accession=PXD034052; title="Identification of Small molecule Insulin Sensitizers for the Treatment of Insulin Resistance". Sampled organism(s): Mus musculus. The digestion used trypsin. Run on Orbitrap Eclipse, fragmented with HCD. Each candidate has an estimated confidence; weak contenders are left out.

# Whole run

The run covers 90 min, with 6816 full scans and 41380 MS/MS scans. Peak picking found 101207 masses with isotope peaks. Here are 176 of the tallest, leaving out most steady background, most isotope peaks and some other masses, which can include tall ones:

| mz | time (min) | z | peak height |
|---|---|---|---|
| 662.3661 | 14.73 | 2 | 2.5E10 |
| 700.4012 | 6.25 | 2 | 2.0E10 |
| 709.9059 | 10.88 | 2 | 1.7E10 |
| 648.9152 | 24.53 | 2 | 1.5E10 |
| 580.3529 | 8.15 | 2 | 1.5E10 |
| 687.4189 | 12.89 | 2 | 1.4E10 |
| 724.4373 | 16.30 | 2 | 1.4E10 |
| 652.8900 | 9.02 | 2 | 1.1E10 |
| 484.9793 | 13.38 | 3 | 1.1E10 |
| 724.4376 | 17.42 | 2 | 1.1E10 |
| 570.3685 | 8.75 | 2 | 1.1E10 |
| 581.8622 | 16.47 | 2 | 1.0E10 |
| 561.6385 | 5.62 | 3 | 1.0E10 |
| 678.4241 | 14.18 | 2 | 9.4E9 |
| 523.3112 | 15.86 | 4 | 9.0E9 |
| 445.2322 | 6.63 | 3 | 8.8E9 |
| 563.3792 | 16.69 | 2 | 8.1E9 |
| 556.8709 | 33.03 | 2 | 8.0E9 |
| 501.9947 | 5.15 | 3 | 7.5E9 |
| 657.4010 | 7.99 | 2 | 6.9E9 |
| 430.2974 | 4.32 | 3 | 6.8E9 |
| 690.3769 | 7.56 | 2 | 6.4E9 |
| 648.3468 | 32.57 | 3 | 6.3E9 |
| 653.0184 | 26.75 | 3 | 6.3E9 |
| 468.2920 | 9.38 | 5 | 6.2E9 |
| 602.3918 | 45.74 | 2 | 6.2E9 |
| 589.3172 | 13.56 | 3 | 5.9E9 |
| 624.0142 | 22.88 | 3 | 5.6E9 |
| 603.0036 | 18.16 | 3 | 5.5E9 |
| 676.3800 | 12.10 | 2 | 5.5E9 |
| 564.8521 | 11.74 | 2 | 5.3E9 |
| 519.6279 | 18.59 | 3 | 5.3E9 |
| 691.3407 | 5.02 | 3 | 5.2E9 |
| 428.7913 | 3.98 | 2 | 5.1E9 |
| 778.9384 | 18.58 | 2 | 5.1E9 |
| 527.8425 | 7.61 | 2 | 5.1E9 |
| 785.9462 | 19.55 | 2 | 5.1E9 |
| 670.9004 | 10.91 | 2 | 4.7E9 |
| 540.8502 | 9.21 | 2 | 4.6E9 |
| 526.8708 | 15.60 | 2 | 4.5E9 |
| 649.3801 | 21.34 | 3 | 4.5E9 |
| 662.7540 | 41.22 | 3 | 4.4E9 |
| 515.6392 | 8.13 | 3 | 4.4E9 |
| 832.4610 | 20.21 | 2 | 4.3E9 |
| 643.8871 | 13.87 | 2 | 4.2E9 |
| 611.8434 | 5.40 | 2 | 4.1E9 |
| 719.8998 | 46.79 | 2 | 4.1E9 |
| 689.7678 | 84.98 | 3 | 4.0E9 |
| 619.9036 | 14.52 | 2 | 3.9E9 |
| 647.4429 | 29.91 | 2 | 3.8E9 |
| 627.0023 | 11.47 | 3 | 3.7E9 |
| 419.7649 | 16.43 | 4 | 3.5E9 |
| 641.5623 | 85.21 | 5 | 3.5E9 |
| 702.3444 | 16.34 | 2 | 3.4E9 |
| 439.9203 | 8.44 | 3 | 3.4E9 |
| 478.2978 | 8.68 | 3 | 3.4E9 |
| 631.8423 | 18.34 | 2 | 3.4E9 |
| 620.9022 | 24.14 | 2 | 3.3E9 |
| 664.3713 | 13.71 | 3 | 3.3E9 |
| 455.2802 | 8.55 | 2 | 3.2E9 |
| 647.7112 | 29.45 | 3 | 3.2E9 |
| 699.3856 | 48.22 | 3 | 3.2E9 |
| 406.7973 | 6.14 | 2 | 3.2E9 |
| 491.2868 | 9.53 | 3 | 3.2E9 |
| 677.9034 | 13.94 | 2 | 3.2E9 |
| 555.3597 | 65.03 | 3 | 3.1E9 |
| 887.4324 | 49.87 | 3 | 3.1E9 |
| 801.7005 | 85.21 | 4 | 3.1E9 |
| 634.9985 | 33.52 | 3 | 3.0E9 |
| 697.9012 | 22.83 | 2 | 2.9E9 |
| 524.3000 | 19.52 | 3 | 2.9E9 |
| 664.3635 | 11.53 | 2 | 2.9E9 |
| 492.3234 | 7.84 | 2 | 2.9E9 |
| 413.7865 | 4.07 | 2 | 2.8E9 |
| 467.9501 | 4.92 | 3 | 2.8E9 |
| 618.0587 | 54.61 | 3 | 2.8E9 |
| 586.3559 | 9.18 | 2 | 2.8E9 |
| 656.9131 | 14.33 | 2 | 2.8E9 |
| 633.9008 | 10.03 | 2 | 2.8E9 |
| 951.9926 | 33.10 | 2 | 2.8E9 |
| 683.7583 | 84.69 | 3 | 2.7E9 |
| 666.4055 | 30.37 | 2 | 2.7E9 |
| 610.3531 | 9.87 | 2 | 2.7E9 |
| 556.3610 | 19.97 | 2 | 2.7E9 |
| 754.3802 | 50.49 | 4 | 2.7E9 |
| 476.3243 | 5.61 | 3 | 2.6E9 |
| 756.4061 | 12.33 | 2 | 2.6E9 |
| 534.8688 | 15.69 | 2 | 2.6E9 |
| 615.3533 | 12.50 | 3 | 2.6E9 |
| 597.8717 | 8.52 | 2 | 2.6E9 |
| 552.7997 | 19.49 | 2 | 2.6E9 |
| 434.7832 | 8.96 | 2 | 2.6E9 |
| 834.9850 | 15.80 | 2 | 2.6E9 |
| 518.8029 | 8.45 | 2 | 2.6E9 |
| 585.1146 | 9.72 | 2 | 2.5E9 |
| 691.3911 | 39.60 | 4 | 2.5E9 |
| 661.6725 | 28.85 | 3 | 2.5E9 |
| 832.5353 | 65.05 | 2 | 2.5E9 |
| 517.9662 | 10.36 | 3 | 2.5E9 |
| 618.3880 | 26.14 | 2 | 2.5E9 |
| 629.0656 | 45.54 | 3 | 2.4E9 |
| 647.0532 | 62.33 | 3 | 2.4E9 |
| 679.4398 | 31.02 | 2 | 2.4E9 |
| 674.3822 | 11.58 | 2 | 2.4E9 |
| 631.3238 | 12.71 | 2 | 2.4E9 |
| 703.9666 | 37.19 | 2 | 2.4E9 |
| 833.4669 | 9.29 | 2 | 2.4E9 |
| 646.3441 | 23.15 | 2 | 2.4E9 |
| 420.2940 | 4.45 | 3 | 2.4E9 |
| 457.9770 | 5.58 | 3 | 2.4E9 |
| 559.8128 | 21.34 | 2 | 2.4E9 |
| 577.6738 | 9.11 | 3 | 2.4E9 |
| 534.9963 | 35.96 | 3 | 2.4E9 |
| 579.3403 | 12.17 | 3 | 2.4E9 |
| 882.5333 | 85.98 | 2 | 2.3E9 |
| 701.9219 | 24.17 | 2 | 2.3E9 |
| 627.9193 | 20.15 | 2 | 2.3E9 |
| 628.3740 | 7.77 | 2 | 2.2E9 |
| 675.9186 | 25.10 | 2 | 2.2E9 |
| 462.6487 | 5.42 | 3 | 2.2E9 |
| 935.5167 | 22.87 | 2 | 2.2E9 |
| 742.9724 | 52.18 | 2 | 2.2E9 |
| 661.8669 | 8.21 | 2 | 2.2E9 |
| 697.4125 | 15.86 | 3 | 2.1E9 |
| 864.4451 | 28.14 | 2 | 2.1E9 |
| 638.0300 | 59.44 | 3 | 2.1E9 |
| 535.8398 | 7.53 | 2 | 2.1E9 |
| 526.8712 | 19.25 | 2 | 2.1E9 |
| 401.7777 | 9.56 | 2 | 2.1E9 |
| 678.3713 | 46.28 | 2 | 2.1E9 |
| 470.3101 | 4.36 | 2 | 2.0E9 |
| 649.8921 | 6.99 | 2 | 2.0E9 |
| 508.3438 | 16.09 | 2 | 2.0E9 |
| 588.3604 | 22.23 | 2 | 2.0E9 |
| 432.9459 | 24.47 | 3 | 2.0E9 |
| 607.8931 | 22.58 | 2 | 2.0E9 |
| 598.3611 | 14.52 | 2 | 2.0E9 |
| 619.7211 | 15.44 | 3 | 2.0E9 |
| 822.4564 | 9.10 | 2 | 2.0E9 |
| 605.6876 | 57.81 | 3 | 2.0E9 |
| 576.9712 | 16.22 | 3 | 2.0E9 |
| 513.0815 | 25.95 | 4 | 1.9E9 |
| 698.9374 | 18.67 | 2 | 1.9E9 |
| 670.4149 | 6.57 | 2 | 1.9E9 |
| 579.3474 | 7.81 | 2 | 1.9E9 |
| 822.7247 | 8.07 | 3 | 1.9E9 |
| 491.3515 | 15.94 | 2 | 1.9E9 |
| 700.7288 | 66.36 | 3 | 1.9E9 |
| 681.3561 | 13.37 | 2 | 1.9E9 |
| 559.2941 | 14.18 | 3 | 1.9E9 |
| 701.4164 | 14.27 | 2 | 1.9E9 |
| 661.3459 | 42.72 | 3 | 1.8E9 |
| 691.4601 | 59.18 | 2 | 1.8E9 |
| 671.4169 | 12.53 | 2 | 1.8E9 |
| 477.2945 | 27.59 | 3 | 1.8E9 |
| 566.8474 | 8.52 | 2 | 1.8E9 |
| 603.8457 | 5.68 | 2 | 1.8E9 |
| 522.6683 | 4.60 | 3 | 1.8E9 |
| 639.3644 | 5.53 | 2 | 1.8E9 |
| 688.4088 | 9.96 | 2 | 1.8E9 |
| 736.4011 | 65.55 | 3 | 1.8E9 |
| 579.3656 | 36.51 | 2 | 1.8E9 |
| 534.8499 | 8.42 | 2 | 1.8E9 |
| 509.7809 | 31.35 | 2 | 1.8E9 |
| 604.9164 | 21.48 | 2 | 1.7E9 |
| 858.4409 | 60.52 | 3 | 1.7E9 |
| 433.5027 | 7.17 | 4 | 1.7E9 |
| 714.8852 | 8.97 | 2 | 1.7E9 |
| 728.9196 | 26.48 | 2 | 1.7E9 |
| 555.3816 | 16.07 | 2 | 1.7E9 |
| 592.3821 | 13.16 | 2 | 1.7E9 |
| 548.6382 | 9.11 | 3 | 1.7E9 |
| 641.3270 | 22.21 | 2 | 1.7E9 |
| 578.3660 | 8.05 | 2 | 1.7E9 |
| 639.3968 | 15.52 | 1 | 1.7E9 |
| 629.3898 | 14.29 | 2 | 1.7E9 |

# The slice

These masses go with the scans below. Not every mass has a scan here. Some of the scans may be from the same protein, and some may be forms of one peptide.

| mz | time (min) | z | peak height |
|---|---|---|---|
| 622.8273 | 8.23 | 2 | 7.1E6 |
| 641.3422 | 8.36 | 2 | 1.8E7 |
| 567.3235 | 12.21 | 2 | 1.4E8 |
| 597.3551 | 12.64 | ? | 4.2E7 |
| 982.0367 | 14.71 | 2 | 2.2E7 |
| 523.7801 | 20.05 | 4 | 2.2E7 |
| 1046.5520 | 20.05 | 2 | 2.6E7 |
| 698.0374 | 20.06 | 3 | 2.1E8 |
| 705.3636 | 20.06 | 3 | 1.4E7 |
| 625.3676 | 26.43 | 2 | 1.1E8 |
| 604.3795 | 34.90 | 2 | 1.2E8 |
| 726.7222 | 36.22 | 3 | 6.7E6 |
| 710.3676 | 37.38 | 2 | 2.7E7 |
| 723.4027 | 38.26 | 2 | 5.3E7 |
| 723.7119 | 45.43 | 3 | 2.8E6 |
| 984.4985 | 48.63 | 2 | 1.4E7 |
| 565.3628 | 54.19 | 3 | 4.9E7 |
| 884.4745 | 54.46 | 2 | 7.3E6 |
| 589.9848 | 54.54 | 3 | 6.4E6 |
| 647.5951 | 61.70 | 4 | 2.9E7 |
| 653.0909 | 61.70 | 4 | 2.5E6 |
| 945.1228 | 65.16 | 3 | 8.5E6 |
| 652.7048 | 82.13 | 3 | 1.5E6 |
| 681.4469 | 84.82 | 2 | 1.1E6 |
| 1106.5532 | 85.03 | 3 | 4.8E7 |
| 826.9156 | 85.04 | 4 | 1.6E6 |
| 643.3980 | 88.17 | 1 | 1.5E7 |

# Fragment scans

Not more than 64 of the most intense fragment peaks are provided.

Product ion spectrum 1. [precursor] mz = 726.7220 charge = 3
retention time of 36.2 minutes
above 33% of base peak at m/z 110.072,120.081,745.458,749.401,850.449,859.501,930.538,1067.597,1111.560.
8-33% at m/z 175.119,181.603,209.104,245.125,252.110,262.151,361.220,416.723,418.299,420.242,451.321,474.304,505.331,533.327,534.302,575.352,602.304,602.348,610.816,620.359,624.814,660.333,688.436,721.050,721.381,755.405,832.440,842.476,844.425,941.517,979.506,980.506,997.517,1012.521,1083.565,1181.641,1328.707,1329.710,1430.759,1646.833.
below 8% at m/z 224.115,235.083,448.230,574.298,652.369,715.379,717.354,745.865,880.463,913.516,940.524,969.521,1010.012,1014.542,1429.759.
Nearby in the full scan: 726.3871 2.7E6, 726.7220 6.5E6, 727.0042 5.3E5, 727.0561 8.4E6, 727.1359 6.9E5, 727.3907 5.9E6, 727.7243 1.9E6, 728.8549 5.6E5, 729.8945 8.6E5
Assigned peaks: y1 +R = 175.12, y2 +S = 262.15, y3 +V = 361.22, y4 +L = 474.30, y5 +T = 575.35, y6 +L = 688.44, y7 +G = 745.46, y8 +N = 859.50, y9 +A = 930.54, y10 +H = 1067.60, y10^2 = 534.30, y11 +N = 1181.64, y12 +F = 1328.71, y13 +T = 1429.76, y13^2 = 715.38, b1 +[TMTpro]-D = 420.24, b2 +I = 533.33, b3 +S = 620.36, b4 +E = 749.40, b5 +T = 850.45, b6 +F = 997.52, b7 +N = 1111.56, b8^2 +H = 624.81, b9^2 +A = 660.33, b10^2 +N = 717.35, b11^2 +G = 745.87, y2-17 = 245.13, y8-17 = 842.48, y9-17 = 913.52, b3-18 = 602.35, b5-18 = 832.44, b6-18 = 979.51, b13-17^2 = 844.43, a2 = 505.33, a6 = 969.52, a7 = 1083.57, precursor-17^3 = 721.05, int HA = 209.10, int NH-28 = 224.12, int NH = 252.11, Imm-H = 110.07, Imm-F = 120.08, precursor-17^3 iso1 = 721.38, b6-18 iso1 = 980.51, y12 iso1 = 1329.71, y13 iso1 = 1430.76
Candidate: [TMTpro]-DISETFNHANGLTLVSR
Chance of being right: 99%
Protein: Serine/threonine-protein phosphatase 2A catalytic subunit alpha isoform (Ppp2ca, P63330) (or a close relative)

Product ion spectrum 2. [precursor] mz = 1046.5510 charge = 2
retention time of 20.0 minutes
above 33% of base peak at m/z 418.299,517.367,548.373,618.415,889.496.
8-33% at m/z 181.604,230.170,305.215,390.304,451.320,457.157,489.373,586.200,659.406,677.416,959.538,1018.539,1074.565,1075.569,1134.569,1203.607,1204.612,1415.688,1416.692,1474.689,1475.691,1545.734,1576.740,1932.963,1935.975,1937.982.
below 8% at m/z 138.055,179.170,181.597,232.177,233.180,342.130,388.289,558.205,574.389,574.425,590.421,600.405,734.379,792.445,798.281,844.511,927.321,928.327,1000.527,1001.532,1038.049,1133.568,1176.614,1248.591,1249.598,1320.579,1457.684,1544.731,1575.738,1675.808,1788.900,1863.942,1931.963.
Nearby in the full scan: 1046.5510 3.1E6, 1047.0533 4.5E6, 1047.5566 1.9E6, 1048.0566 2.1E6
Assigned peaks: y1 +K[TMTpro] = 451.32, y2 +P = 548.37, y3 +E = 677.42, y4 +D = 792.45, y5 +P = 889.50, y6 +E = 1018.54, y7 +D = 1133.57, y8 +D = 1248.59, y10 +PE = 1474.69, y11 +T = 1575.74, b1 +[TMTpro]-L = 418.30, b2 +V = 517.37, b3 +T = 618.42, b5 +PE = 844.51, b6 +D = 959.54, b7 +D = 1074.57, b8 +E = 1203.61, b10 +PD = 1415.69, b11 +E = 1544.73, y3-18 = 659.41, y6-18 = 1000.53, b3-18 = 600.41, a1 = 390.30, a2 = 489.37, a3 = 590.42, int PED = 342.13, int PEDD = 457.16, int PEDDE = 586.20, intact tag = 305.22, y6-18 iso1 = 1001.53, b7 iso1 = 1075.57, y7 iso1 = 1134.57, b8 iso1 = 1204.61
Candidate: [TMTpro]-LVTPEDDEPDEPK[TMTpro]
Chance of being right: 99%
Protein: Protein VAC14 homolog (Vac14, Q80WQ2)

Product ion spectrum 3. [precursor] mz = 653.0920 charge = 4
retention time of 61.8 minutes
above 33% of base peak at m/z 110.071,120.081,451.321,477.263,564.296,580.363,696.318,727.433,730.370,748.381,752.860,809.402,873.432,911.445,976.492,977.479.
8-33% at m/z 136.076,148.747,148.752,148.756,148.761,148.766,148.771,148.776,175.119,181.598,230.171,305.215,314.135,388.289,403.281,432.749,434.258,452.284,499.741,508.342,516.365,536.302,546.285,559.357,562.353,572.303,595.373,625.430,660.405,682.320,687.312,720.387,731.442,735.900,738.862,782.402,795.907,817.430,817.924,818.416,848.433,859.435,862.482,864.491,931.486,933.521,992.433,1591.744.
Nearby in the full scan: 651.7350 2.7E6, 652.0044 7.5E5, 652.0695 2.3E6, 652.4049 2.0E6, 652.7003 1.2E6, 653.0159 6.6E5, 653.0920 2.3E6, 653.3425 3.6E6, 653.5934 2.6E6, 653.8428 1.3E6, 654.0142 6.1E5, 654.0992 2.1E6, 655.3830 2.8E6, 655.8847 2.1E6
Assigned peaks: y1 +K[TMTpro] = 451.32, y2 +E = 580.36, y3 +F = 727.43, y4 +H = 864.49, y4^2 = 432.75, y9^2 = 735.90, y10^2 +Y = 817.43, y12^2 +ID = 931.49, b2 +[TMTpro]-GD = 477.26, b3 +S = 564.30, b5 +PS = 748.38, b7 +ID = 976.49, y2-18 = 562.35, b3-18 = 546.29, b5-18 = 730.37, a3 = 536.30, a5 = 720.39, Imm-H = 110.07, Imm-F = 120.08, Imm-Y = 136.08, intact tag = 305.22, y10^2 iso1 = 817.92
Candidate: [TMTpro]-GDSPSIDYTELLQHFEK[TMTpro] and a sodium ion in place of a proton (+21.982 Da), position not fixed by the fragments
Chance of being right: 90%
Protein: Protein VAC14 homolog (Vac14, Q80WQ2)

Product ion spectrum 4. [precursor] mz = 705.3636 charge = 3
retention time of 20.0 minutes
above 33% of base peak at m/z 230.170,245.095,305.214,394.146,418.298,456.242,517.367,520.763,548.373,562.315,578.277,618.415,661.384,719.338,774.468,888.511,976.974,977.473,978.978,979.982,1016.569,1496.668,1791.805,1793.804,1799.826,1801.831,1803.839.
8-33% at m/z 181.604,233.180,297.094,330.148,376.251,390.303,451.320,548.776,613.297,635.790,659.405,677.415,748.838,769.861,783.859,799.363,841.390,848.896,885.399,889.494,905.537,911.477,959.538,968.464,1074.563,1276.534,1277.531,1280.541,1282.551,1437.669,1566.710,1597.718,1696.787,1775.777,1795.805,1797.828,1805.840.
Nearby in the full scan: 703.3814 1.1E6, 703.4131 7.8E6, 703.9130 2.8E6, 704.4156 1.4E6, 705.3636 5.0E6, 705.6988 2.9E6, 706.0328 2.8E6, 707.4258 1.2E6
Relative to scan 2, this peptide measures about 21.98 Da heavier. The peaks in common include that scan's b1, b2, b3, b6, b7, y1, y2 and y3. Shifted by that mass: that scan's b10 to 1437.67, b11 to 1566.71, y5 to 911.48, y10 to 1496.67, y11 to 1597.72.
Assigned peaks: y1 +K[TMTpro] = 451.32, y2 +P = 548.37, y3 +E = 677.42, y5 +PD[Cation:Na] = 911.48, y5^2 = 456.24, y6^2 +E = 520.76, y7^2 +D = 578.28, y8^2 +D = 635.79, y10 +PE = 1496.67, y10^2 = 748.84, y11 +T = 1597.72, y11^2 = 799.36, y12 +V = 1696.79, y12^2 = 848.90, b1 +[TMTpro]-L = 418.30, b2 +V = 517.37, b3 +T = 618.42, b6 +PED = 959.54, b7 +D = 1074.56, b10 +EPD[Cation:Na] = 1437.67, b11 +E = 1566.71, y3-18 = 659.41, a1 = 390.30, intact tag = 305.21
Candidate: [TMTpro]-LVTPEDDEPDEPK[TMTpro], carrying a sodium ion in place of a proton (+21.982 Da) at an undetermined site
Chance of being right: 90%
Protein: Protein VAC14 homolog (Vac14, Q80WQ2)

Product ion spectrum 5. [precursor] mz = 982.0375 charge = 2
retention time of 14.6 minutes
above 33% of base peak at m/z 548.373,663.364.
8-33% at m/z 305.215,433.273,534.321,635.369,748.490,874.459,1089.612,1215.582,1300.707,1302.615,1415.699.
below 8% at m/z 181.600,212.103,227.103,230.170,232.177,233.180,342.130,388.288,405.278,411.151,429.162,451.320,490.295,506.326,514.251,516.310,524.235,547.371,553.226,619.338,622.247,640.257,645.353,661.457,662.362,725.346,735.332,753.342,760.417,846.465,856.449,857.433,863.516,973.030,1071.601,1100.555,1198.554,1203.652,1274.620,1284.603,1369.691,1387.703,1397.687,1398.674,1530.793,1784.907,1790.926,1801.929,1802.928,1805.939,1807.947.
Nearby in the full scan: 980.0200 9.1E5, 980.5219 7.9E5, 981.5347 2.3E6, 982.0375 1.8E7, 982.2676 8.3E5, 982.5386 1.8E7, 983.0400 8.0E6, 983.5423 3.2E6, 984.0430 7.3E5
Assigned peaks: y1 +K[TMTpro] = 451.32, y2 +P = 548.37, y3 +L = 661.46, y4 +S = 748.49, y5 +D = 863.52, y7 +PE = 1089.61, y8 +N = 1203.65, y9 +P = 1300.71, y11 +TE = 1530.79, b1 +[TMTpro]-Q = 433.27, b2 +T = 534.32, b3 +E = 663.36, b4 +P = 760.42, b5 +N = 874.46, b7 +PE = 1100.56, b8 +D = 1215.58, b9 +S = 1302.62, b10 +L = 1415.70, y7-18 = 1071.60, b2-18 = 516.31, b3-18 = 645.35, b5-18 = 856.45, b5-17 = 857.43, b8-17 = 1198.55, b9-18 = 1284.60, b10-18 = 1397.69, b10-17 = 1398.67, a1 = 405.28, a2 = 506.33, a3 = 635.37, a5 = 846.47, a9 = 1274.62, a10 = 1387.70, precursor-18^2 = 973.03, int PN = 212.10, int EP = 227.10, int PED = 342.13, int PEDS = 429.16, int PNPED = 553.23, int PNPEDS = 640.26, intact tag = 305.22
Candidate: [TMTpro]-QTEPNPEDSLPK[TMTpro]
Chance of being right: 99%
Protein: Protein VAC14 homolog (Vac14, Q80WQ2)

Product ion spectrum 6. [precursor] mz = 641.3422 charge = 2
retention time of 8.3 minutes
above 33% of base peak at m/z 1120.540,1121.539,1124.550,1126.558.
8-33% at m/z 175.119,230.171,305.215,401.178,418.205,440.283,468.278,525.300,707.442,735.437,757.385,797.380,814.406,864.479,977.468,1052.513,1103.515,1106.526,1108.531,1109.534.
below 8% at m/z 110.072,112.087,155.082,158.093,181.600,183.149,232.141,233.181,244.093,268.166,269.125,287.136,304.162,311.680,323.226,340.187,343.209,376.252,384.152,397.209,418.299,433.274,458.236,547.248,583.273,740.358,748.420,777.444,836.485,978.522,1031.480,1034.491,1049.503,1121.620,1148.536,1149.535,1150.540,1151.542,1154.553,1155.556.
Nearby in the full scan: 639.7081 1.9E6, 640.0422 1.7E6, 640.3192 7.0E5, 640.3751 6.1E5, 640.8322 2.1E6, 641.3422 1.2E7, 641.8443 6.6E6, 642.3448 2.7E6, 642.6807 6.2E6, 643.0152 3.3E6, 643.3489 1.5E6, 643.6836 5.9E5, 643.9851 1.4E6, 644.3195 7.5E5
Assigned peaks: y1 +R = 175.12, y2 +E = 304.16, y3 +N = 418.21, y4 +E = 547.25, y6 +PL = 757.39, y7 +G = 814.41, b1 +[TMTpro]-Y = 468.28, b2 +G = 525.30, b4 +PL = 735.44, b5 +E = 864.48, b6 +N = 978.52, y1-17 = 158.09, y2-17 = 287.14, y3-17 = 401.18, y6-17 = 740.36, y7-17 = 797.38, a1 = 440.28, a4 = 707.44, a5 = 836.49, int GPL = 268.17, int PLE = 340.19, int GPLE = 397.21, int PLENE = 583.27, Imm-R-17 = 112.09, intact tag = 305.22
Candidate: [TMTpro]-YGPLENER
Chance of being right: 99%
Protein: Nuclear envelope integral membrane protein 1 (Nemp1, Q6ZQE4)

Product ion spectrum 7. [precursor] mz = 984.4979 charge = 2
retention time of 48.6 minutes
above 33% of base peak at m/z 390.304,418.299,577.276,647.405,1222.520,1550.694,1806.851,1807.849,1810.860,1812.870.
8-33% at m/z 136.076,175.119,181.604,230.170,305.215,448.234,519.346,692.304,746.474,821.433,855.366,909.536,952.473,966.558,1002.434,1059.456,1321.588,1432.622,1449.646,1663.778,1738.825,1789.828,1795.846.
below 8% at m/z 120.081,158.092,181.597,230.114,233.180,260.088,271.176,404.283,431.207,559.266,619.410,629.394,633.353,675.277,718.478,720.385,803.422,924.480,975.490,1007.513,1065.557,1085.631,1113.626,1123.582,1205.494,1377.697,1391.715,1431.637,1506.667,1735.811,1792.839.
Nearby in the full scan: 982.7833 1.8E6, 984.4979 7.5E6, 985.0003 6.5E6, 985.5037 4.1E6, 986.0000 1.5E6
Assigned peaks: y1 +R = 175.12, y3 +C[Carbamidomethyl]L = 448.23, y4 +E = 577.28, y5 +D = 692.30, y6 +Y = 855.37, y7 +F = 1002.43, y8 +G = 1059.46, y9 +Y = 1222.52, y10 +V = 1321.59, y11 +Q = 1449.65, y12 +T = 1550.69, b1 +[TMTpro]-I = 418.30, b2 +T = 519.35, b3 +Q = 647.41, b4 +V = 746.47, b5 +Y = 909.54, b6 +G = 966.56, b7 +F = 1113.63, b9 +YD = 1391.72, y1-17 = 158.09, y2-17 = 271.18, y3-17 = 431.21, y4-18 = 559.27, y5-17 = 675.28, y9-17 = 1205.49, y11-18 = 1431.64, y11-17 = 1432.62, b3-18 = 629.39, b11-17 = 1663.78, a1 = 390.30, a3 = 619.41, a4 = 718.48, a7 = 1085.63, precursor-18^2 = 975.49, int TQ = 230.11, Imm-F = 120.08, Imm-Y = 136.08, intact tag = 305.22
Candidate: [TMTpro]-ITQVYGFYDEC[Carbamidomethyl]LR
Chance of being right: 99%
Protein: Serine/threonine-protein phosphatase 2A catalytic subunit alpha isoform (Ppp2ca, P63330) (or a close relative)

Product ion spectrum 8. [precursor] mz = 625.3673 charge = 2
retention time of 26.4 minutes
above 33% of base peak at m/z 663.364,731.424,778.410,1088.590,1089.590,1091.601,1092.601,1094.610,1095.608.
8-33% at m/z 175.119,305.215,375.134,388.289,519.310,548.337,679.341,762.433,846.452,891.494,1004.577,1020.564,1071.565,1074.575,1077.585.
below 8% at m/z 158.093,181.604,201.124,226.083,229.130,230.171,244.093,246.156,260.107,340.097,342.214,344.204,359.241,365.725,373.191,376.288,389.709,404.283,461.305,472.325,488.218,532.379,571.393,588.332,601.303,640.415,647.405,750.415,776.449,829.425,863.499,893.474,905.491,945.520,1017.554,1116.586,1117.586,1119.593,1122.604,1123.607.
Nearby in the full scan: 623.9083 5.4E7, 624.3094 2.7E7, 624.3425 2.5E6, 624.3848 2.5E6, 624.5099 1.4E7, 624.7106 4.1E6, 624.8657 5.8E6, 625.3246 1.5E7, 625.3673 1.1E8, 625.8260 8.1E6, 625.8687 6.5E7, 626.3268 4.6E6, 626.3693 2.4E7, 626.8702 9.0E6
Assigned peaks: y1 +R = 175.12, y2 +A = 246.16, y3 +L = 359.24, y4 +L = 472.33, y5 +V = 571.39, y6 +C[Carbamidomethyl] = 731.42, y7 +D = 846.45, b1 +[TMTpro]-V = 404.28, b2 +D = 519.31, b3 +C[Carbamidomethyl] = 679.34, b4 +V = 778.41, b5 +L = 891.49, b6 +L = 1004.58, y1-17 = 158.09, y2-17 = 229.13, y3-17 = 342.21, y7-17 = 829.43, a1 = 376.29, a4 = 750.42, a5 = 863.50, int C[Carbamidomethyl]VL = 373.19, int DC[Carbamidomethyl]V = 375.13, int DC[Carbamidomethyl]VL = 488.22, intact tag = 305.22
Candidate: [TMTpro]-VDC[Carbamidomethyl]VLLAR
Chance of being right: 99%
Protein: S-methyl-5'-thioadenosine phosphorylase (Mtap, Q9CQ65)

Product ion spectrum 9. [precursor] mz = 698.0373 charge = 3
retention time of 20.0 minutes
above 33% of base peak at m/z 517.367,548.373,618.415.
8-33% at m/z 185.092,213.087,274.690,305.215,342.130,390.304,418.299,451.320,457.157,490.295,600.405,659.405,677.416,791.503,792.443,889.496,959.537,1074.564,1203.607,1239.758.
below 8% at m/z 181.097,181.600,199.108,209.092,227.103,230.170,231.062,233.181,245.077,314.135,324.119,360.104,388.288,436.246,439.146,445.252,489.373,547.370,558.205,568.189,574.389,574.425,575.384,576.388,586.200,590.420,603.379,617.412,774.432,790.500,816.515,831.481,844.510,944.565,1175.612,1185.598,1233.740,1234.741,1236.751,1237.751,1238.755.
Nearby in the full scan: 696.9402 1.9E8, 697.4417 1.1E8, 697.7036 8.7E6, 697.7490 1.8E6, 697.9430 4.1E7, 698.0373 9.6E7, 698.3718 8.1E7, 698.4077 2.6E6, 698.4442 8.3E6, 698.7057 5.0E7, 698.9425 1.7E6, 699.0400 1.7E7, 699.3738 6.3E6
The same neutral mass as scan 2, in a different charge state and at about the same time. The peaks in common include that scan's b6, b7, b8, y1, y2, y3, y4 and y5.
Assigned peaks: y1 +K[TMTpro] = 451.32, y2 +P = 548.37, y2^2 = 274.69, y3 +E = 677.42, y4 +D = 792.44, y5 +P = 889.50, y5^2 = 445.25, b1 +[TMTpro]-L = 418.30, b2 +V = 517.37, b3 +T = 618.42, b5 +PE = 844.51, b6 +D = 959.54, b7 +D = 1074.56, b8 +E = 1203.61, y3-18 = 659.41, y4-18 = 774.43, y5-18^2 = 436.25, b3-18 = 600.41, b8-18 = 1185.60, a1 = 390.30, a2 = 489.37, a3 = 590.42, a5 = 816.52, a8 = 1175.61, int TP-18 = 181.10, int PD-28 = 185.09, int TP = 199.11, int PE-18 = 209.09, int PD = 213.09, int PE = 227.10, int DD = 231.06, int ED = 245.08, int PED-18 = 324.12, int PED = 342.13, int EDD = 360.10, int PEDD = 457.16, int PEDDE = 586.20, intact tag = 305.22
Candidate: [TMTpro]-LVTPEDDEPDEPK[TMTpro]
Chance of being right: 99%
Protein: Protein VAC14 homolog (Vac14, Q80WQ2)

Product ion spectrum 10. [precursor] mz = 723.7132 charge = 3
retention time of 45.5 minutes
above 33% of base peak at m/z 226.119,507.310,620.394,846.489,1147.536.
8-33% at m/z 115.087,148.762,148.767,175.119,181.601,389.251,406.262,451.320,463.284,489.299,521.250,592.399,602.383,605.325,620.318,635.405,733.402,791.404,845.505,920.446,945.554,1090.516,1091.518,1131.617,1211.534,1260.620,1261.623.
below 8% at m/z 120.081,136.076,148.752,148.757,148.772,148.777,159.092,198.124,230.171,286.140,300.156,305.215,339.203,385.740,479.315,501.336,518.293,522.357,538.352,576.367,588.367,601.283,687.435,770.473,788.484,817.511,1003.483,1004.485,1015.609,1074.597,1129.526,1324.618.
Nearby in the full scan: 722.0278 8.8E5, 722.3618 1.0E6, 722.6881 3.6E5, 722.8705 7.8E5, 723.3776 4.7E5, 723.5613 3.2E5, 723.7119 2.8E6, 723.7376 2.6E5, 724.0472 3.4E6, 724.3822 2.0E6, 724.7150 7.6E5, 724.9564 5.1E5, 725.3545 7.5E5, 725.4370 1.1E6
Assigned peaks: y1 +R = 175.12, y3 +TL = 389.25, y4 +E = 518.29, y5 +S = 605.33, y6 +W = 791.40, y7 +E = 920.45, y10 +GSM[Oxidation] = 1211.53, y11 +I = 1324.62, b1 +[TMTpro]-T = 406.26, b2 +T = 507.31, b3 +I = 620.39, b5 +PQ = 845.51, b7 +IG = 1015.61, y8-64 = 1003.48, y9-64 = 1090.52, y10-64 = 1147.54, y11-64 = 1260.62, b2-18 = 489.30, b3-18 = 602.38, a2 = 479.32, a3 = 592.40, a5 = 817.51, int PQ-28 = 198.12, int PQ = 226.12, int IPQ = 339.20, Imm-W = 159.09, intact tag = 305.22, y8-64 iso1 = 1004.49, y9-64 iso1 = 1091.52, y11-64 iso1 = 1261.62
Candidate: [TMTpro]-TTIPQIGSM[Oxidation]EWSETLR
Chance of being right: 99%
Protein: S-methyl-5'-thioadenosine phosphorylase (Mtap, Q9CQ65)

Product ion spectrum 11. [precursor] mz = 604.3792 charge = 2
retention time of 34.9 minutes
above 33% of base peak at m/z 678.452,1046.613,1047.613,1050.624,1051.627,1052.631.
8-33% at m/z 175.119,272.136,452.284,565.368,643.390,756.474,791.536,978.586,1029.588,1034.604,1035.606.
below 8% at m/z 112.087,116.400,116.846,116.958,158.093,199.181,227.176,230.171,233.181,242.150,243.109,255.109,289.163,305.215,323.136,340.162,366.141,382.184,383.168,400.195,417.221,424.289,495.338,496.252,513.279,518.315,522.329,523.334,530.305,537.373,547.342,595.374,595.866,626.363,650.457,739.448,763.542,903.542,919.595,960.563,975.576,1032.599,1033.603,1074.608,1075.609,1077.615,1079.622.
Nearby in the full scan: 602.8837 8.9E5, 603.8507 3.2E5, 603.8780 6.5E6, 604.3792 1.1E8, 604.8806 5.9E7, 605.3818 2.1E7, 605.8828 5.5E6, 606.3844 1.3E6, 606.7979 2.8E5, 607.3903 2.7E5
Assigned peaks: y1 +R = 175.12, y2 +N = 289.16, y3 +Q = 417.22, y4 +I = 530.31, y5 +L = 643.39, y6 +I = 756.47, b1 +[TMTpro]-F = 452.28, b2 +I = 565.37, b3 +L = 678.45, b4 +I = 791.54, b5 +Q = 919.60, y1-17 = 158.09, y2-17 = 272.14, y3-17 = 400.20, y4-17 = 513.28, y5-17 = 626.36, y6-17 = 739.45, a1 = 424.29, a2 = 537.37, a3 = 650.46, a4 = 763.54, precursor-18^2 = 595.37, precursor-17^2 = 595.87, Imm-R-17 = 112.09, intact tag = 305.22
Candidate: [TMTpro]-FILIQNR
Chance of being right: 99%
Protein: AP-2 complex subunit sigma (Ap2s1, P62743)

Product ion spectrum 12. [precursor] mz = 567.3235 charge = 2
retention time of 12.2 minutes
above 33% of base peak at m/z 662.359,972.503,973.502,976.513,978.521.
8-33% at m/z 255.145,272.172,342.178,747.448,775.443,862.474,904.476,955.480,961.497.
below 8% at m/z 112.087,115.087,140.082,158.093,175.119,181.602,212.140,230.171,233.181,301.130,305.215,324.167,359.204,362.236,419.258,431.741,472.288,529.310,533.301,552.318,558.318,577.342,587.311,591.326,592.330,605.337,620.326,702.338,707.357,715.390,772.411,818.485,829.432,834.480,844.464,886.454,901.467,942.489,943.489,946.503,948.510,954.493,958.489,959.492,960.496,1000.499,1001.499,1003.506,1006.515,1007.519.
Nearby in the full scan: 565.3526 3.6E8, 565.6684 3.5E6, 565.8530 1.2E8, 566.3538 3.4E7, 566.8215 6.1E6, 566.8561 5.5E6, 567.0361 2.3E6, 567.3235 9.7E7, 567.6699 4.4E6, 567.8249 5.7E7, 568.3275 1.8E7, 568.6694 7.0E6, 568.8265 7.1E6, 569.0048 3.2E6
Assigned peaks: y1 +R = 175.12, y2 +P = 272.17, y3 +S = 359.20, y4 +I = 472.29, y5 +G = 529.31, y6 +W = 715.39, y7 +G = 772.41, b1 +[TMTpro]-G = 362.24, b2 +G = 419.26, b3 +W = 605.34, b4 +G = 662.36, b5 +I = 775.44, b6 +S = 862.47, y1-17 = 158.09, y2-17 = 255.15, y3-17 = 342.18, b6-18 = 844.46, a3 = 577.34, a5 = 747.45, a6 = 834.48, precursor-18^2 = 558.32, int GWG = 301.13, Imm-R-17 = 112.09, intact tag = 305.22
Candidate: [TMTpro]-GGWGISPR
Chance of being right: 99%
Protein: Serine/threonine-protein phosphatase 2A catalytic subunit alpha isoform (Ppp2ca, P63330) (or a close relative)

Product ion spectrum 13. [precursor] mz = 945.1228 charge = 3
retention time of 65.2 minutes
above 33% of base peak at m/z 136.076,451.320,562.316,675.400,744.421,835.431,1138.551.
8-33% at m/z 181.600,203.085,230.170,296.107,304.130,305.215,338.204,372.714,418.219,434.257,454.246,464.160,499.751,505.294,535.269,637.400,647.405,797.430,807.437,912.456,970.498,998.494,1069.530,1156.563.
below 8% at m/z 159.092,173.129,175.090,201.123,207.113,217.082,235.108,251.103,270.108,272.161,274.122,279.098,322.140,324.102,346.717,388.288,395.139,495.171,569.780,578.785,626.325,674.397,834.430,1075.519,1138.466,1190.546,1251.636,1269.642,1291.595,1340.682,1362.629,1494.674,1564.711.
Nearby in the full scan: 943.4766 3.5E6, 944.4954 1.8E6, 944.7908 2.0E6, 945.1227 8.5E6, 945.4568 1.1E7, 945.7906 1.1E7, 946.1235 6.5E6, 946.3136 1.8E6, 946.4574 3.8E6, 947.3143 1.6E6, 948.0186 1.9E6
Assigned peaks: y1 +K[TMTpro] = 451.32, y2 +W = 637.40, y3 +C[Carbamidomethyl] = 797.43, y4 +D = 912.46, y5 +Y = 1075.52, y6 +D = 1190.55, y7 +T = 1291.60, y8 +A = 1362.63, y10 +AM = 1564.71, b1 +[TMTpro]-E = 434.26, b2 +A = 505.29, b3 +G = 562.32, b4 +I = 675.40, b5 +C[Carbamidomethyl] = 835.43, b6 +Y = 998.49, b7 +A = 1069.53, b8 +S = 1156.56, b9 +I = 1269.64, b10 +A = 1340.68, b8-18 = 1138.55, b9-18 = 1251.64, a4 = 647.41, a5 = 807.44, a6 = 970.50, int SI-28 = 173.13, int AM-28 = 175.09, int SI = 201.12, int AM = 203.09, int YA-28 = 207.11, int TD = 217.08, int YA = 235.11, int DY-28 = 251.10, int ASI = 272.16, int IC[Carbamidomethyl] = 274.12, int DY = 279.10, int C[Carbamidomethyl]Y-28 = 296.11, int YAS-18 = 304.13, int YAS = 322.14, int C[Carbamidomethyl]Y = 324.10, int C[Carbamidomethyl]YA = 395.14, int TDYD = 495.17, Imm-Y = 136.08, Imm-W = 159.09, intact tag = 305.22
Candidate: [TMTpro]-EAGIC[Carbamidomethyl]YASIAMATDYDC[Carbamidomethyl]WK[TMTpro]
Chance of being right: 99%
Protein: S-methyl-5'-thioadenosine phosphorylase (Mtap, Q9CQ65)

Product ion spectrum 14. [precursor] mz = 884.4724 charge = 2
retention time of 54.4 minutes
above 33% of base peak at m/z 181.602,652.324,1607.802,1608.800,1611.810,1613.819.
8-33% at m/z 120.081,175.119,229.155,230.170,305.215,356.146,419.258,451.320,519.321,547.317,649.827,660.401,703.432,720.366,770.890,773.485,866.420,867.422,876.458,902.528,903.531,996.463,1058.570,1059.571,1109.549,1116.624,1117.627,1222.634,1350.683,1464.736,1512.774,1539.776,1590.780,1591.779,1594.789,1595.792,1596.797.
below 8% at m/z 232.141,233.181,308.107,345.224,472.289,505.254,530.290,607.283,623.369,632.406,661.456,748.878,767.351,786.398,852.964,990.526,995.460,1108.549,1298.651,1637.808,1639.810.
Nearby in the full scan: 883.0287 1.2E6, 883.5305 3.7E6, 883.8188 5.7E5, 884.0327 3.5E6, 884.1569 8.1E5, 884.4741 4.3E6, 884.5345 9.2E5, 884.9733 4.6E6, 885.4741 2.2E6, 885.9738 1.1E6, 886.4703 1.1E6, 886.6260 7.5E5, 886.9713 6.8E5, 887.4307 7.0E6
Assigned peaks: y1 +R = 175.12, y2 +G = 232.14, y3 +I = 345.22, y4 +C[Carbamidomethyl] = 505.25, y5 +F = 652.32, y6 +D = 767.35, y7 +V = 866.42, y8 +E = 995.46, y9 +L = 1108.55, b1 +[TMTpro]-N = 419.26, b2 +Q = 547.32, b3 +L = 660.40, b4 +L = 773.49, b5 +E = 902.53, b7 +VD = 1116.62, b2-17 = 530.29, a2 = 519.32, a3 = 632.41, Imm-F = 120.08, intact tag = 305.22, b7 iso1 = 1117.63
Candidate: [TMTpro]-NQLLEVDFC[Carbamidomethyl]IGR
Chance of being right: 99%
Protein: COP9 signalosome complex subunit 7b (Cops7b, Q8BV13)

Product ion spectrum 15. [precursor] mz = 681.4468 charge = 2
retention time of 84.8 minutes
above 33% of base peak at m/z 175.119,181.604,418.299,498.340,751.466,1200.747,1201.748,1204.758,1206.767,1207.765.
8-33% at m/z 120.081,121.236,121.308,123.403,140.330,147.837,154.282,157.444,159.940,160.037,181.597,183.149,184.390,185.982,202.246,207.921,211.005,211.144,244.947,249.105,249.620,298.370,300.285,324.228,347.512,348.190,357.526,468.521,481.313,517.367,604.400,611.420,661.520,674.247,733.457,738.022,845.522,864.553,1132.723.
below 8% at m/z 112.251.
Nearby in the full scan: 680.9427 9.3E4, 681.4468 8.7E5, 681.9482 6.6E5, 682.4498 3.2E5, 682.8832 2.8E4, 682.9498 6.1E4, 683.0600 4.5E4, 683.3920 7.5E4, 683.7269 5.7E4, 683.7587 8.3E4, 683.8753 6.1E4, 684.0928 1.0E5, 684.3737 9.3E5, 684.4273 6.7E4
Assigned peaks: y1 +R = 175.12, y4 +PLL = 498.34, y5 +I = 611.42, y7 +SF = 845.52, b1 +[TMTpro]-L = 418.30, b2 +V = 517.37, b3 +S = 604.40, b4 +F = 751.47, b5 +I = 864.55, y4-17 = 481.31, b4-18 = 733.46, int IPL = 324.23, int SFI = 348.19, Imm-F = 120.08
Candidate: [TMTpro]-LVSFIPLLR
Chance of being right: 99%
Protein: Protein VAC14 homolog (Vac14, Q80WQ2)

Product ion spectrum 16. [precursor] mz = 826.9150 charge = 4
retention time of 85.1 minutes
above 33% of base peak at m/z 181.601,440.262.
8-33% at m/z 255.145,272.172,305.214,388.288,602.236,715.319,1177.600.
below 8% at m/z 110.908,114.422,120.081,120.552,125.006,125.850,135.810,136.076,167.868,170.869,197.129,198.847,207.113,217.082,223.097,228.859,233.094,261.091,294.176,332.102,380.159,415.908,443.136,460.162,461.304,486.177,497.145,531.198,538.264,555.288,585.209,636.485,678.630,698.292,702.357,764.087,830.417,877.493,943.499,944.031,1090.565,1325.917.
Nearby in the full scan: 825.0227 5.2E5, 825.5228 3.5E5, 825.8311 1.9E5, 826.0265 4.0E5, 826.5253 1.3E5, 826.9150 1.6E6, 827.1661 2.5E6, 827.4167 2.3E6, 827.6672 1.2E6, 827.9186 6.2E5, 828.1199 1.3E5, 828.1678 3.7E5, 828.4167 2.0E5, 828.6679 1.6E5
Assigned peaks: y2 +PR = 272.17, y4 +PA = 440.26, y5 +D = 555.29, y6 +F = 702.36, y7 +Q = 830.42, y8 +L = 943.50, y9 +F = 1090.57, y10 +S = 1177.60, b3 +C[Carbamidomethyl]GN = 332.10, b4 +Q = 460.16, b5 +A = 531.20, b6 +A = 602.24, b7 +I = 715.32, y2-17 = 255.15, y5-17 = 538.26, b4-17 = 443.14, b6-17 = 585.21, b7-17 = 698.29, int DT = 217.08, int ME-28 = 233.09, int ME = 261.09, Imm-F = 120.08, Imm-Y = 136.08, intact tag = 305.21
Candidate: C[Carbamidomethyl]GNQAAIMELDDTLK[TMTpro]YSFLQFDPAPR
Chance of being right: 99%
Protein: Serine/threonine-protein phosphatase 2A catalytic subunit alpha isoform (Ppp2ca, P63330) (or a close relative)

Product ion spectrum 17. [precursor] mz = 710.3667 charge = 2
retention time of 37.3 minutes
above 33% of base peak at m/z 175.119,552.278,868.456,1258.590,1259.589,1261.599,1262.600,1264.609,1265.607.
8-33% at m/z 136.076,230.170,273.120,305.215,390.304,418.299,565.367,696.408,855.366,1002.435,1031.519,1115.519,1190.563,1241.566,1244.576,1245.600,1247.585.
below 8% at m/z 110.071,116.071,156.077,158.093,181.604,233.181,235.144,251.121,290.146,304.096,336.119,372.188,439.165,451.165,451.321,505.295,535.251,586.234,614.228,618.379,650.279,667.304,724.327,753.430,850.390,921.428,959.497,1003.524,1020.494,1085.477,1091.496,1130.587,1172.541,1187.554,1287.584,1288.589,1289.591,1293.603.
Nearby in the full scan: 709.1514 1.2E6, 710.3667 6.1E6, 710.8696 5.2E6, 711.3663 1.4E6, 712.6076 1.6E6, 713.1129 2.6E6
Assigned peaks: y1 +R = 175.12, y2 +D = 290.15, y4 +YV = 552.28, y5 +D = 667.30, y6 +G = 724.33, y7 +M = 855.37, y8 +F = 1002.44, b1 +[TMTpro]-L = 418.30, b2 +F = 565.37, b3 +M = 696.41, b4 +G = 753.43, b5 +D = 868.46, b6 +Y = 1031.52, b7 +V = 1130.59, y1-17 = 158.09, y2-17 = 273.12, y3-17 = 372.19, y4-17 = 535.25, y5-17 = 650.28, a1 = 390.30, a6 = 1003.52, int MGD = 304.10, int GDY = 336.12, int FMGD = 451.17, Imm-Y = 136.08, intact tag = 305.22
Candidate: [TMTpro]-LFMGDYVDR
Chance of being right: 99%
Protein: Serine/threonine-protein phosphatase 2A catalytic subunit alpha isoform (Ppp2ca, P63330) (or a close relative)

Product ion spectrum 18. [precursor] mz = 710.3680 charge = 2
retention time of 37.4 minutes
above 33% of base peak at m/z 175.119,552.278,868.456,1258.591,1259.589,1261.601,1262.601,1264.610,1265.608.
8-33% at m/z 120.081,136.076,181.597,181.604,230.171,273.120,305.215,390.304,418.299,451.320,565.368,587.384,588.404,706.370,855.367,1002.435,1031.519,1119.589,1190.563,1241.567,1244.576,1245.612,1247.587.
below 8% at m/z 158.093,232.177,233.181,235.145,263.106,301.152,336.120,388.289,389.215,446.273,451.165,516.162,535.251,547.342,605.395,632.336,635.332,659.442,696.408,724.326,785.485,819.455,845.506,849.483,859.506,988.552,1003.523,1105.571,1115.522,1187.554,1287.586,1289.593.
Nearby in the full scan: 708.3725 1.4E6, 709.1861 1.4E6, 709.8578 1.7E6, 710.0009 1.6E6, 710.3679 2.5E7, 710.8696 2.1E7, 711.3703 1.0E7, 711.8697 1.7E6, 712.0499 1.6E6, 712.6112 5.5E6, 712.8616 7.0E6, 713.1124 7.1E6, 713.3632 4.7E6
The same precursor as scan 17 and at about the same time. Shared peaks include scan 17's b3, b5, b6, y1, y4, y6, y7 and y8.
Assigned peaks: y1 +R = 175.12, y3 +VD = 389.22, y4 +Y = 552.28, y6 +GD = 724.33, y7 +M = 855.37, y8 +F = 1002.44, b1 +[TMTpro]-L = 418.30, b2 +F = 565.37, b3 +M = 696.41, b5 +GD = 868.46, b6 +Y = 1031.52, b8 +VD = 1245.61, y1-17 = 158.09, y2-17 = 273.12, y4-17 = 535.25, a1 = 390.30, a6 = 1003.52, int GDY = 336.12, int FMGD = 451.17, Imm-F = 120.08, Imm-Y = 136.08, intact tag = 305.22
Candidate: [TMTpro]-LFMGDYVDR
Chance of being right: 99%
Protein: Serine/threonine-protein phosphatase 2A catalytic subunit alpha isoform (Ppp2ca, P63330) (or a close relative)

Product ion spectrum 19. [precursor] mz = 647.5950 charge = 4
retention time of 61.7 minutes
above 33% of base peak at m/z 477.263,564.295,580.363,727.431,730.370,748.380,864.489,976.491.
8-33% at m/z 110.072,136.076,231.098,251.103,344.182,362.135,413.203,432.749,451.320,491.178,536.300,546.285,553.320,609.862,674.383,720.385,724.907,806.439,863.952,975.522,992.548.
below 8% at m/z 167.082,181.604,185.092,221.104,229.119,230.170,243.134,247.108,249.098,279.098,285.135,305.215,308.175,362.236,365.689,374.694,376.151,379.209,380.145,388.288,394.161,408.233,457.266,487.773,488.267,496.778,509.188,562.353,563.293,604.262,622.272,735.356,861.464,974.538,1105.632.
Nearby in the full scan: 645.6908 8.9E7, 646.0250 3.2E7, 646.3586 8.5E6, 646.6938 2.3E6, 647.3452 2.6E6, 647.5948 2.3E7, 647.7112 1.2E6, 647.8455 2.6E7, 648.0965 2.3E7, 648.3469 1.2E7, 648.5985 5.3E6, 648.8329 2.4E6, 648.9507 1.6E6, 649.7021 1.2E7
Relative to scan 3, this peptide measures about 21.99 Da lighter. The peaks in common include that scan's b3, b5, b7, y1, y2, y3, y4 and y4^2. Shifted by that mass, divided by the ion's charge: that scan's y9^2 to 724.91, y10^2 to 806.44.
Assigned peaks: y1 +K[TMTpro] = 451.32, y2 +E = 580.36, y3 +F = 727.43, y4 +H = 864.49, y4^2 = 432.75, y5 +Q = 992.55, y5^2 = 496.78, y6 +L = 1105.63, y6^2 = 553.32, y7^2 +L = 609.86, y8^2 +E = 674.38, y9^2 +T = 724.91, y10^2 +Y = 806.44, y11^2 +D = 863.95, b1 +[TMTpro]-G = 362.24, b2 +D = 477.26, b3 +S = 564.30, b5 +PS = 748.38, b6 +I = 861.46, b7 +D = 976.49, y2-18 = 562.35, y5-18 = 974.54, y5-17 = 975.52, y5-18^2 = 487.77, y5-17^2 = 488.27, b3-18 = 546.29, b5-18 = 730.37, a3 = 536.30, a5 = 720.39, int SP-18 = 167.08, int SP = 185.09, int ID = 229.12, int TE = 231.10, int EL = 243.13, int DY-28 = 251.10, int DY = 279.10, int HF = 285.14, int TEL = 344.18, int DYT-18 = 362.14, int YTE-18 = 376.15, int LQH = 379.21, int DYT = 380.15, int YTE = 394.16, int PSID = 413.20, int TELL = 457.27, int DYTE = 509.19, Imm-H = 110.07, Imm-Y = 136.08, intact tag = 305.22
Candidate: [TMTpro]-GDSPSIDYTELLQHFEK[TMTpro]
Chance of being right: 99%
Protein: Protein VAC14 homolog (Vac14, Q80WQ2)

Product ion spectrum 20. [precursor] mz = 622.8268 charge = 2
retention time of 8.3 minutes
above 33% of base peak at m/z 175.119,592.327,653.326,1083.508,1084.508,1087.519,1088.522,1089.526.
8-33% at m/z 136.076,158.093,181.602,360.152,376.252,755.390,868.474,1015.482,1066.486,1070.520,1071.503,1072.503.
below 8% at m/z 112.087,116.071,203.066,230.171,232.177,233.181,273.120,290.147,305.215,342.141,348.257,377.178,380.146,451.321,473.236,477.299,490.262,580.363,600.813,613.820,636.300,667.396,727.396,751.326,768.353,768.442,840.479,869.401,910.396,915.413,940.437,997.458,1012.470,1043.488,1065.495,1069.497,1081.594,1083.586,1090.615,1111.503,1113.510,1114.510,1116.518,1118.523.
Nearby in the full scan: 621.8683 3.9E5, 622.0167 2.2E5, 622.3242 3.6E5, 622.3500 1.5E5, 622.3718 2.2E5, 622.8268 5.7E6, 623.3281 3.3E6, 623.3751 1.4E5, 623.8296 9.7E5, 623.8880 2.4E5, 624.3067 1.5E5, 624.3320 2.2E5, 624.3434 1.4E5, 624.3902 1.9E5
Assigned peaks: y1 +R = 175.12, y2 +D = 290.15, y3 +S = 377.18, y4 +L = 490.26, y5 +Y = 653.33, y6 +D = 768.35, y7 +T = 869.40, b1 +[TMTpro]-A = 376.25, b2 +T = 477.30, b3 +D = 592.33, b4 +Y = 755.39, b5 +L = 868.47, y1-17 = 158.09, y2-17 = 273.12, y3-17 = 360.15, y4-17 = 473.24, y5-17 = 636.30, y6-17 = 751.33, a1 = 348.26, a4 = 727.40, a5 = 840.48, precursor-18^2 = 613.82, int SD = 203.07, int TDY = 380.15, Imm-R-17 = 112.09, Imm-Y = 136.08, intact tag = 305.22
Candidate: [TMTpro]-ATDYLSDR
Chance of being right: 99%
Protein: GDP-D-glucose phosphorylase 1 (Gdpgp1, Q3TLS3)

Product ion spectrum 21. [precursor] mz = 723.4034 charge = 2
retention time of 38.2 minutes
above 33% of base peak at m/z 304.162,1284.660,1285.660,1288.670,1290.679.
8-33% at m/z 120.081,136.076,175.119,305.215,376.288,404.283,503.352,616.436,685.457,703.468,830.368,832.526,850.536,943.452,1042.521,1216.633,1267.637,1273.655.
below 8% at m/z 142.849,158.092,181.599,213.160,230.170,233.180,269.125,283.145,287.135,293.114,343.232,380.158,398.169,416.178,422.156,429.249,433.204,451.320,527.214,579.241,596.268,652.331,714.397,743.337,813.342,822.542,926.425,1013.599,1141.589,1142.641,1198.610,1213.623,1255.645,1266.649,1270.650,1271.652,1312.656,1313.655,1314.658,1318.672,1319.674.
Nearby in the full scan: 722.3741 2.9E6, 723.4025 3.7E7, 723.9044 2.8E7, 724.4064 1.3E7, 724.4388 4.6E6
Assigned peaks: y1 +R = 175.12, y2 +E = 304.16, y3 +E = 433.20, y4 +Y = 596.27, y5 +F = 743.34, y6 +S = 830.37, y7 +I = 943.45, y8 +V = 1042.52, b1 +[TMTpro]-V = 404.28, b2 +V = 503.35, b3 +I = 616.44, b4 +S = 703.47, b5 +F = 850.54, b6 +Y = 1013.60, b7 +E = 1142.64, y1-17 = 158.09, y2-17 = 287.14, y3-17 = 416.18, y4-17 = 579.24, y6-17 = 813.34, y7-17 = 926.43, b4-18 = 685.46, b5-18 = 832.53, a1 = 376.29, a5 = 822.54, precursor-18^2 = 714.40, int VI = 213.16, int YE = 293.11, int SFY-18 = 380.16, int SFY = 398.17, int YEE = 422.16, int SFYE = 527.21, Imm-F = 120.08, Imm-Y = 136.08, intact tag = 305.22
Candidate: [TMTpro]-VVISFYEER
Chance of being right: 99%
Protein: Chromobox protein homolog 1 (Cbx1, P83917)

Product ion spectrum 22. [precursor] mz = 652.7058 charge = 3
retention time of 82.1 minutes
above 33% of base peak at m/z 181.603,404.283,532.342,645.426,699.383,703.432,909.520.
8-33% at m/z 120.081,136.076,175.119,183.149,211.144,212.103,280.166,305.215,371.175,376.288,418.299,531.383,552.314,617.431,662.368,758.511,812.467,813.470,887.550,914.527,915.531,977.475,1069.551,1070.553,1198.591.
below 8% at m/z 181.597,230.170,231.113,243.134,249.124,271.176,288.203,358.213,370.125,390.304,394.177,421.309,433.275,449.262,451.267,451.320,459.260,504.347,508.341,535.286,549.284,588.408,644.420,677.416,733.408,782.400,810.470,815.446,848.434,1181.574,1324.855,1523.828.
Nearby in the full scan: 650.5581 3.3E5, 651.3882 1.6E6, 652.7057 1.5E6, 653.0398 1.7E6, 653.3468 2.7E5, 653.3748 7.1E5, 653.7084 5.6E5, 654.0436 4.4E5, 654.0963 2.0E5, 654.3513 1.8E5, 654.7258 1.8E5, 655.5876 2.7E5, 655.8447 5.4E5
Assigned peaks: y1 +R = 175.12, y2 +L = 288.20, y3 +Y = 451.27, y4 +T = 552.31, y5 +F = 699.38, y6 +I = 812.47, y7 +P = 909.52, y8 +C[Carbamidomethyl] = 1069.55, y9 +E = 1198.59, b1 +[TMTpro]-V = 404.28, b2 +Q = 532.34, b3 +L = 645.43, b4 +I = 758.51, b5 +E = 887.55, y2-17 = 271.18, y9-17 = 1181.57, a1 = 376.29, a2 = 504.35, a3 = 617.43, int PI-28 = 183.15, int PI = 211.14, int FT-18 = 231.11, int IE = 243.13, int FT = 249.12, int PIF = 358.21, int C[Carbamidomethyl]PI = 371.18, int PIFT = 459.26, Imm-F = 120.08, Imm-Y = 136.08, intact tag = 305.22, y8 iso1 = 1070.55
Candidate: [TMTpro]-VQLIEC[Carbamidomethyl]PIFTYLR
Chance of being right: 99%
Protein: Protein VAC14 homolog (Vac14, Q80WQ2)

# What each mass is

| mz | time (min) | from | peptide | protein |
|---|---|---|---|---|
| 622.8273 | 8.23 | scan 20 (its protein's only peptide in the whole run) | [TMTpro]-ATDYLSDR | Gdpgp1 (rests on one peptide) |
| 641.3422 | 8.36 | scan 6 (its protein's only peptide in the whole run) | [TMTpro]-YGPLENER | Nemp1 (rests on one peptide) |
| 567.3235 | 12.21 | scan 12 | [TMTpro]-GGWGISPR | Ppp2ca (or a close relative) |
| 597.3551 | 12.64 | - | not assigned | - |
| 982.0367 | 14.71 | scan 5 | [TMTpro]-QTEPNPEDSLPK[TMTpro] | Vac14 |
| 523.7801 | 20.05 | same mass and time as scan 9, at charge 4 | [TMTpro]-LVTPEDDEPDEPK[TMTpro] | Vac14 |
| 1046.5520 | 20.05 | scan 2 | [TMTpro]-LVTPEDDEPDEPK[TMTpro] | Vac14 |
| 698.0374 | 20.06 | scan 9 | [TMTpro]-LVTPEDDEPDEPK[TMTpro] | Vac14 |
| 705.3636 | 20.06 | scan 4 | [TMTpro]-LVTPEDDEPDEPK[TMTpro] with a sodium ion in place of a proton (+21.982 Da); the site is not settled | Vac14 |
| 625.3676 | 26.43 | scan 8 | [TMTpro]-VDC[Carbamidomethyl]VLLAR | Mtap |
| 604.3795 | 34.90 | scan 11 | [TMTpro]-FILIQNR | Ap2s1 |
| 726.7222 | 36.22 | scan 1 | [TMTpro]-DISETFNHANGLTLVSR | Ppp2ca (or a close relative) |
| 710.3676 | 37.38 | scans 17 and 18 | [TMTpro]-LFMGDYVDR | Ppp2ca (or a close relative) |
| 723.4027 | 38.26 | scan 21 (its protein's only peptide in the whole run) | [TMTpro]-VVISFYEER | Cbx1 (rests on one peptide) |
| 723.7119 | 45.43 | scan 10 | [TMTpro]-TTIPQIGSM[Oxidation]EWSETLR | Mtap |
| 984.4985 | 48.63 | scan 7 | [TMTpro]-ITQVYGFYDEC[Carbamidomethyl]LR | Ppp2ca (or a close relative) |
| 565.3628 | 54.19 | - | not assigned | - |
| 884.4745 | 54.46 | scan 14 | [TMTpro]-NQLLEVDFC[Carbamidomethyl]IGR | Cops7b |
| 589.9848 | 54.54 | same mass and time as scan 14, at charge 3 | [TMTpro]-NQLLEVDFC[Carbamidomethyl]IGR | Cops7b |
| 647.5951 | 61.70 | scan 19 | [TMTpro]-GDSPSIDYTELLQHFEK[TMTpro] | Vac14 |
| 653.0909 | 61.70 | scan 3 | [TMTpro]-GDSPSIDYTELLQHFEK[TMTpro] with a sodium ion in place of a proton (+21.982 Da); the site is not settled | Vac14 |
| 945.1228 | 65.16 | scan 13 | [TMTpro]-EAGIC[Carbamidomethyl]YASIAMATDYDC[Carbamidomethyl]WK[TMTpro] | Mtap |
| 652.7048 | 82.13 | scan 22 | [TMTpro]-VQLIEC[Carbamidomethyl]PIFTYLR | Vac14 |
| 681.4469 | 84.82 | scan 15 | [TMTpro]-LVSFIPLLR | Vac14 |
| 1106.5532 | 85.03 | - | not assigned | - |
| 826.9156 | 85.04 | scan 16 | C[Carbamidomethyl]GNQAAIMELDDTLK[TMTpro]YSFLQFDPAPR | Ppp2ca (or a close relative) |
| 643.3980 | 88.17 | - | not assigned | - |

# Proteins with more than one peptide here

- Scans 1, 7, 12, 16, 17 and 18: 5 peptides of Serine/threonine-protein phosphatase 2A catalytic subunit alpha isoform (Ppp2ca, P63330). These scans cover residues 81-89, 123-135, 207-214, 223-239 and 269-294 of its 309 residues. Each could also come from a close relative.
- Scans 2, 3, 4, 5, 9, 15, 19 and 22: 5 peptides of Protein VAC14 homolog (Vac14, Q80WQ2). These scans cover residues 173-181, 331-343, 349-360, 669-681 and 741-757 of its 782 residues.
- Scans 8, 10 and 13: 3 peptides of S-methyl-5'-thioadenosine phosphorylase (Mtap, Q9CQ65). These scans cover residues 53-60, 207-225 and 253-268 of its 283 residues.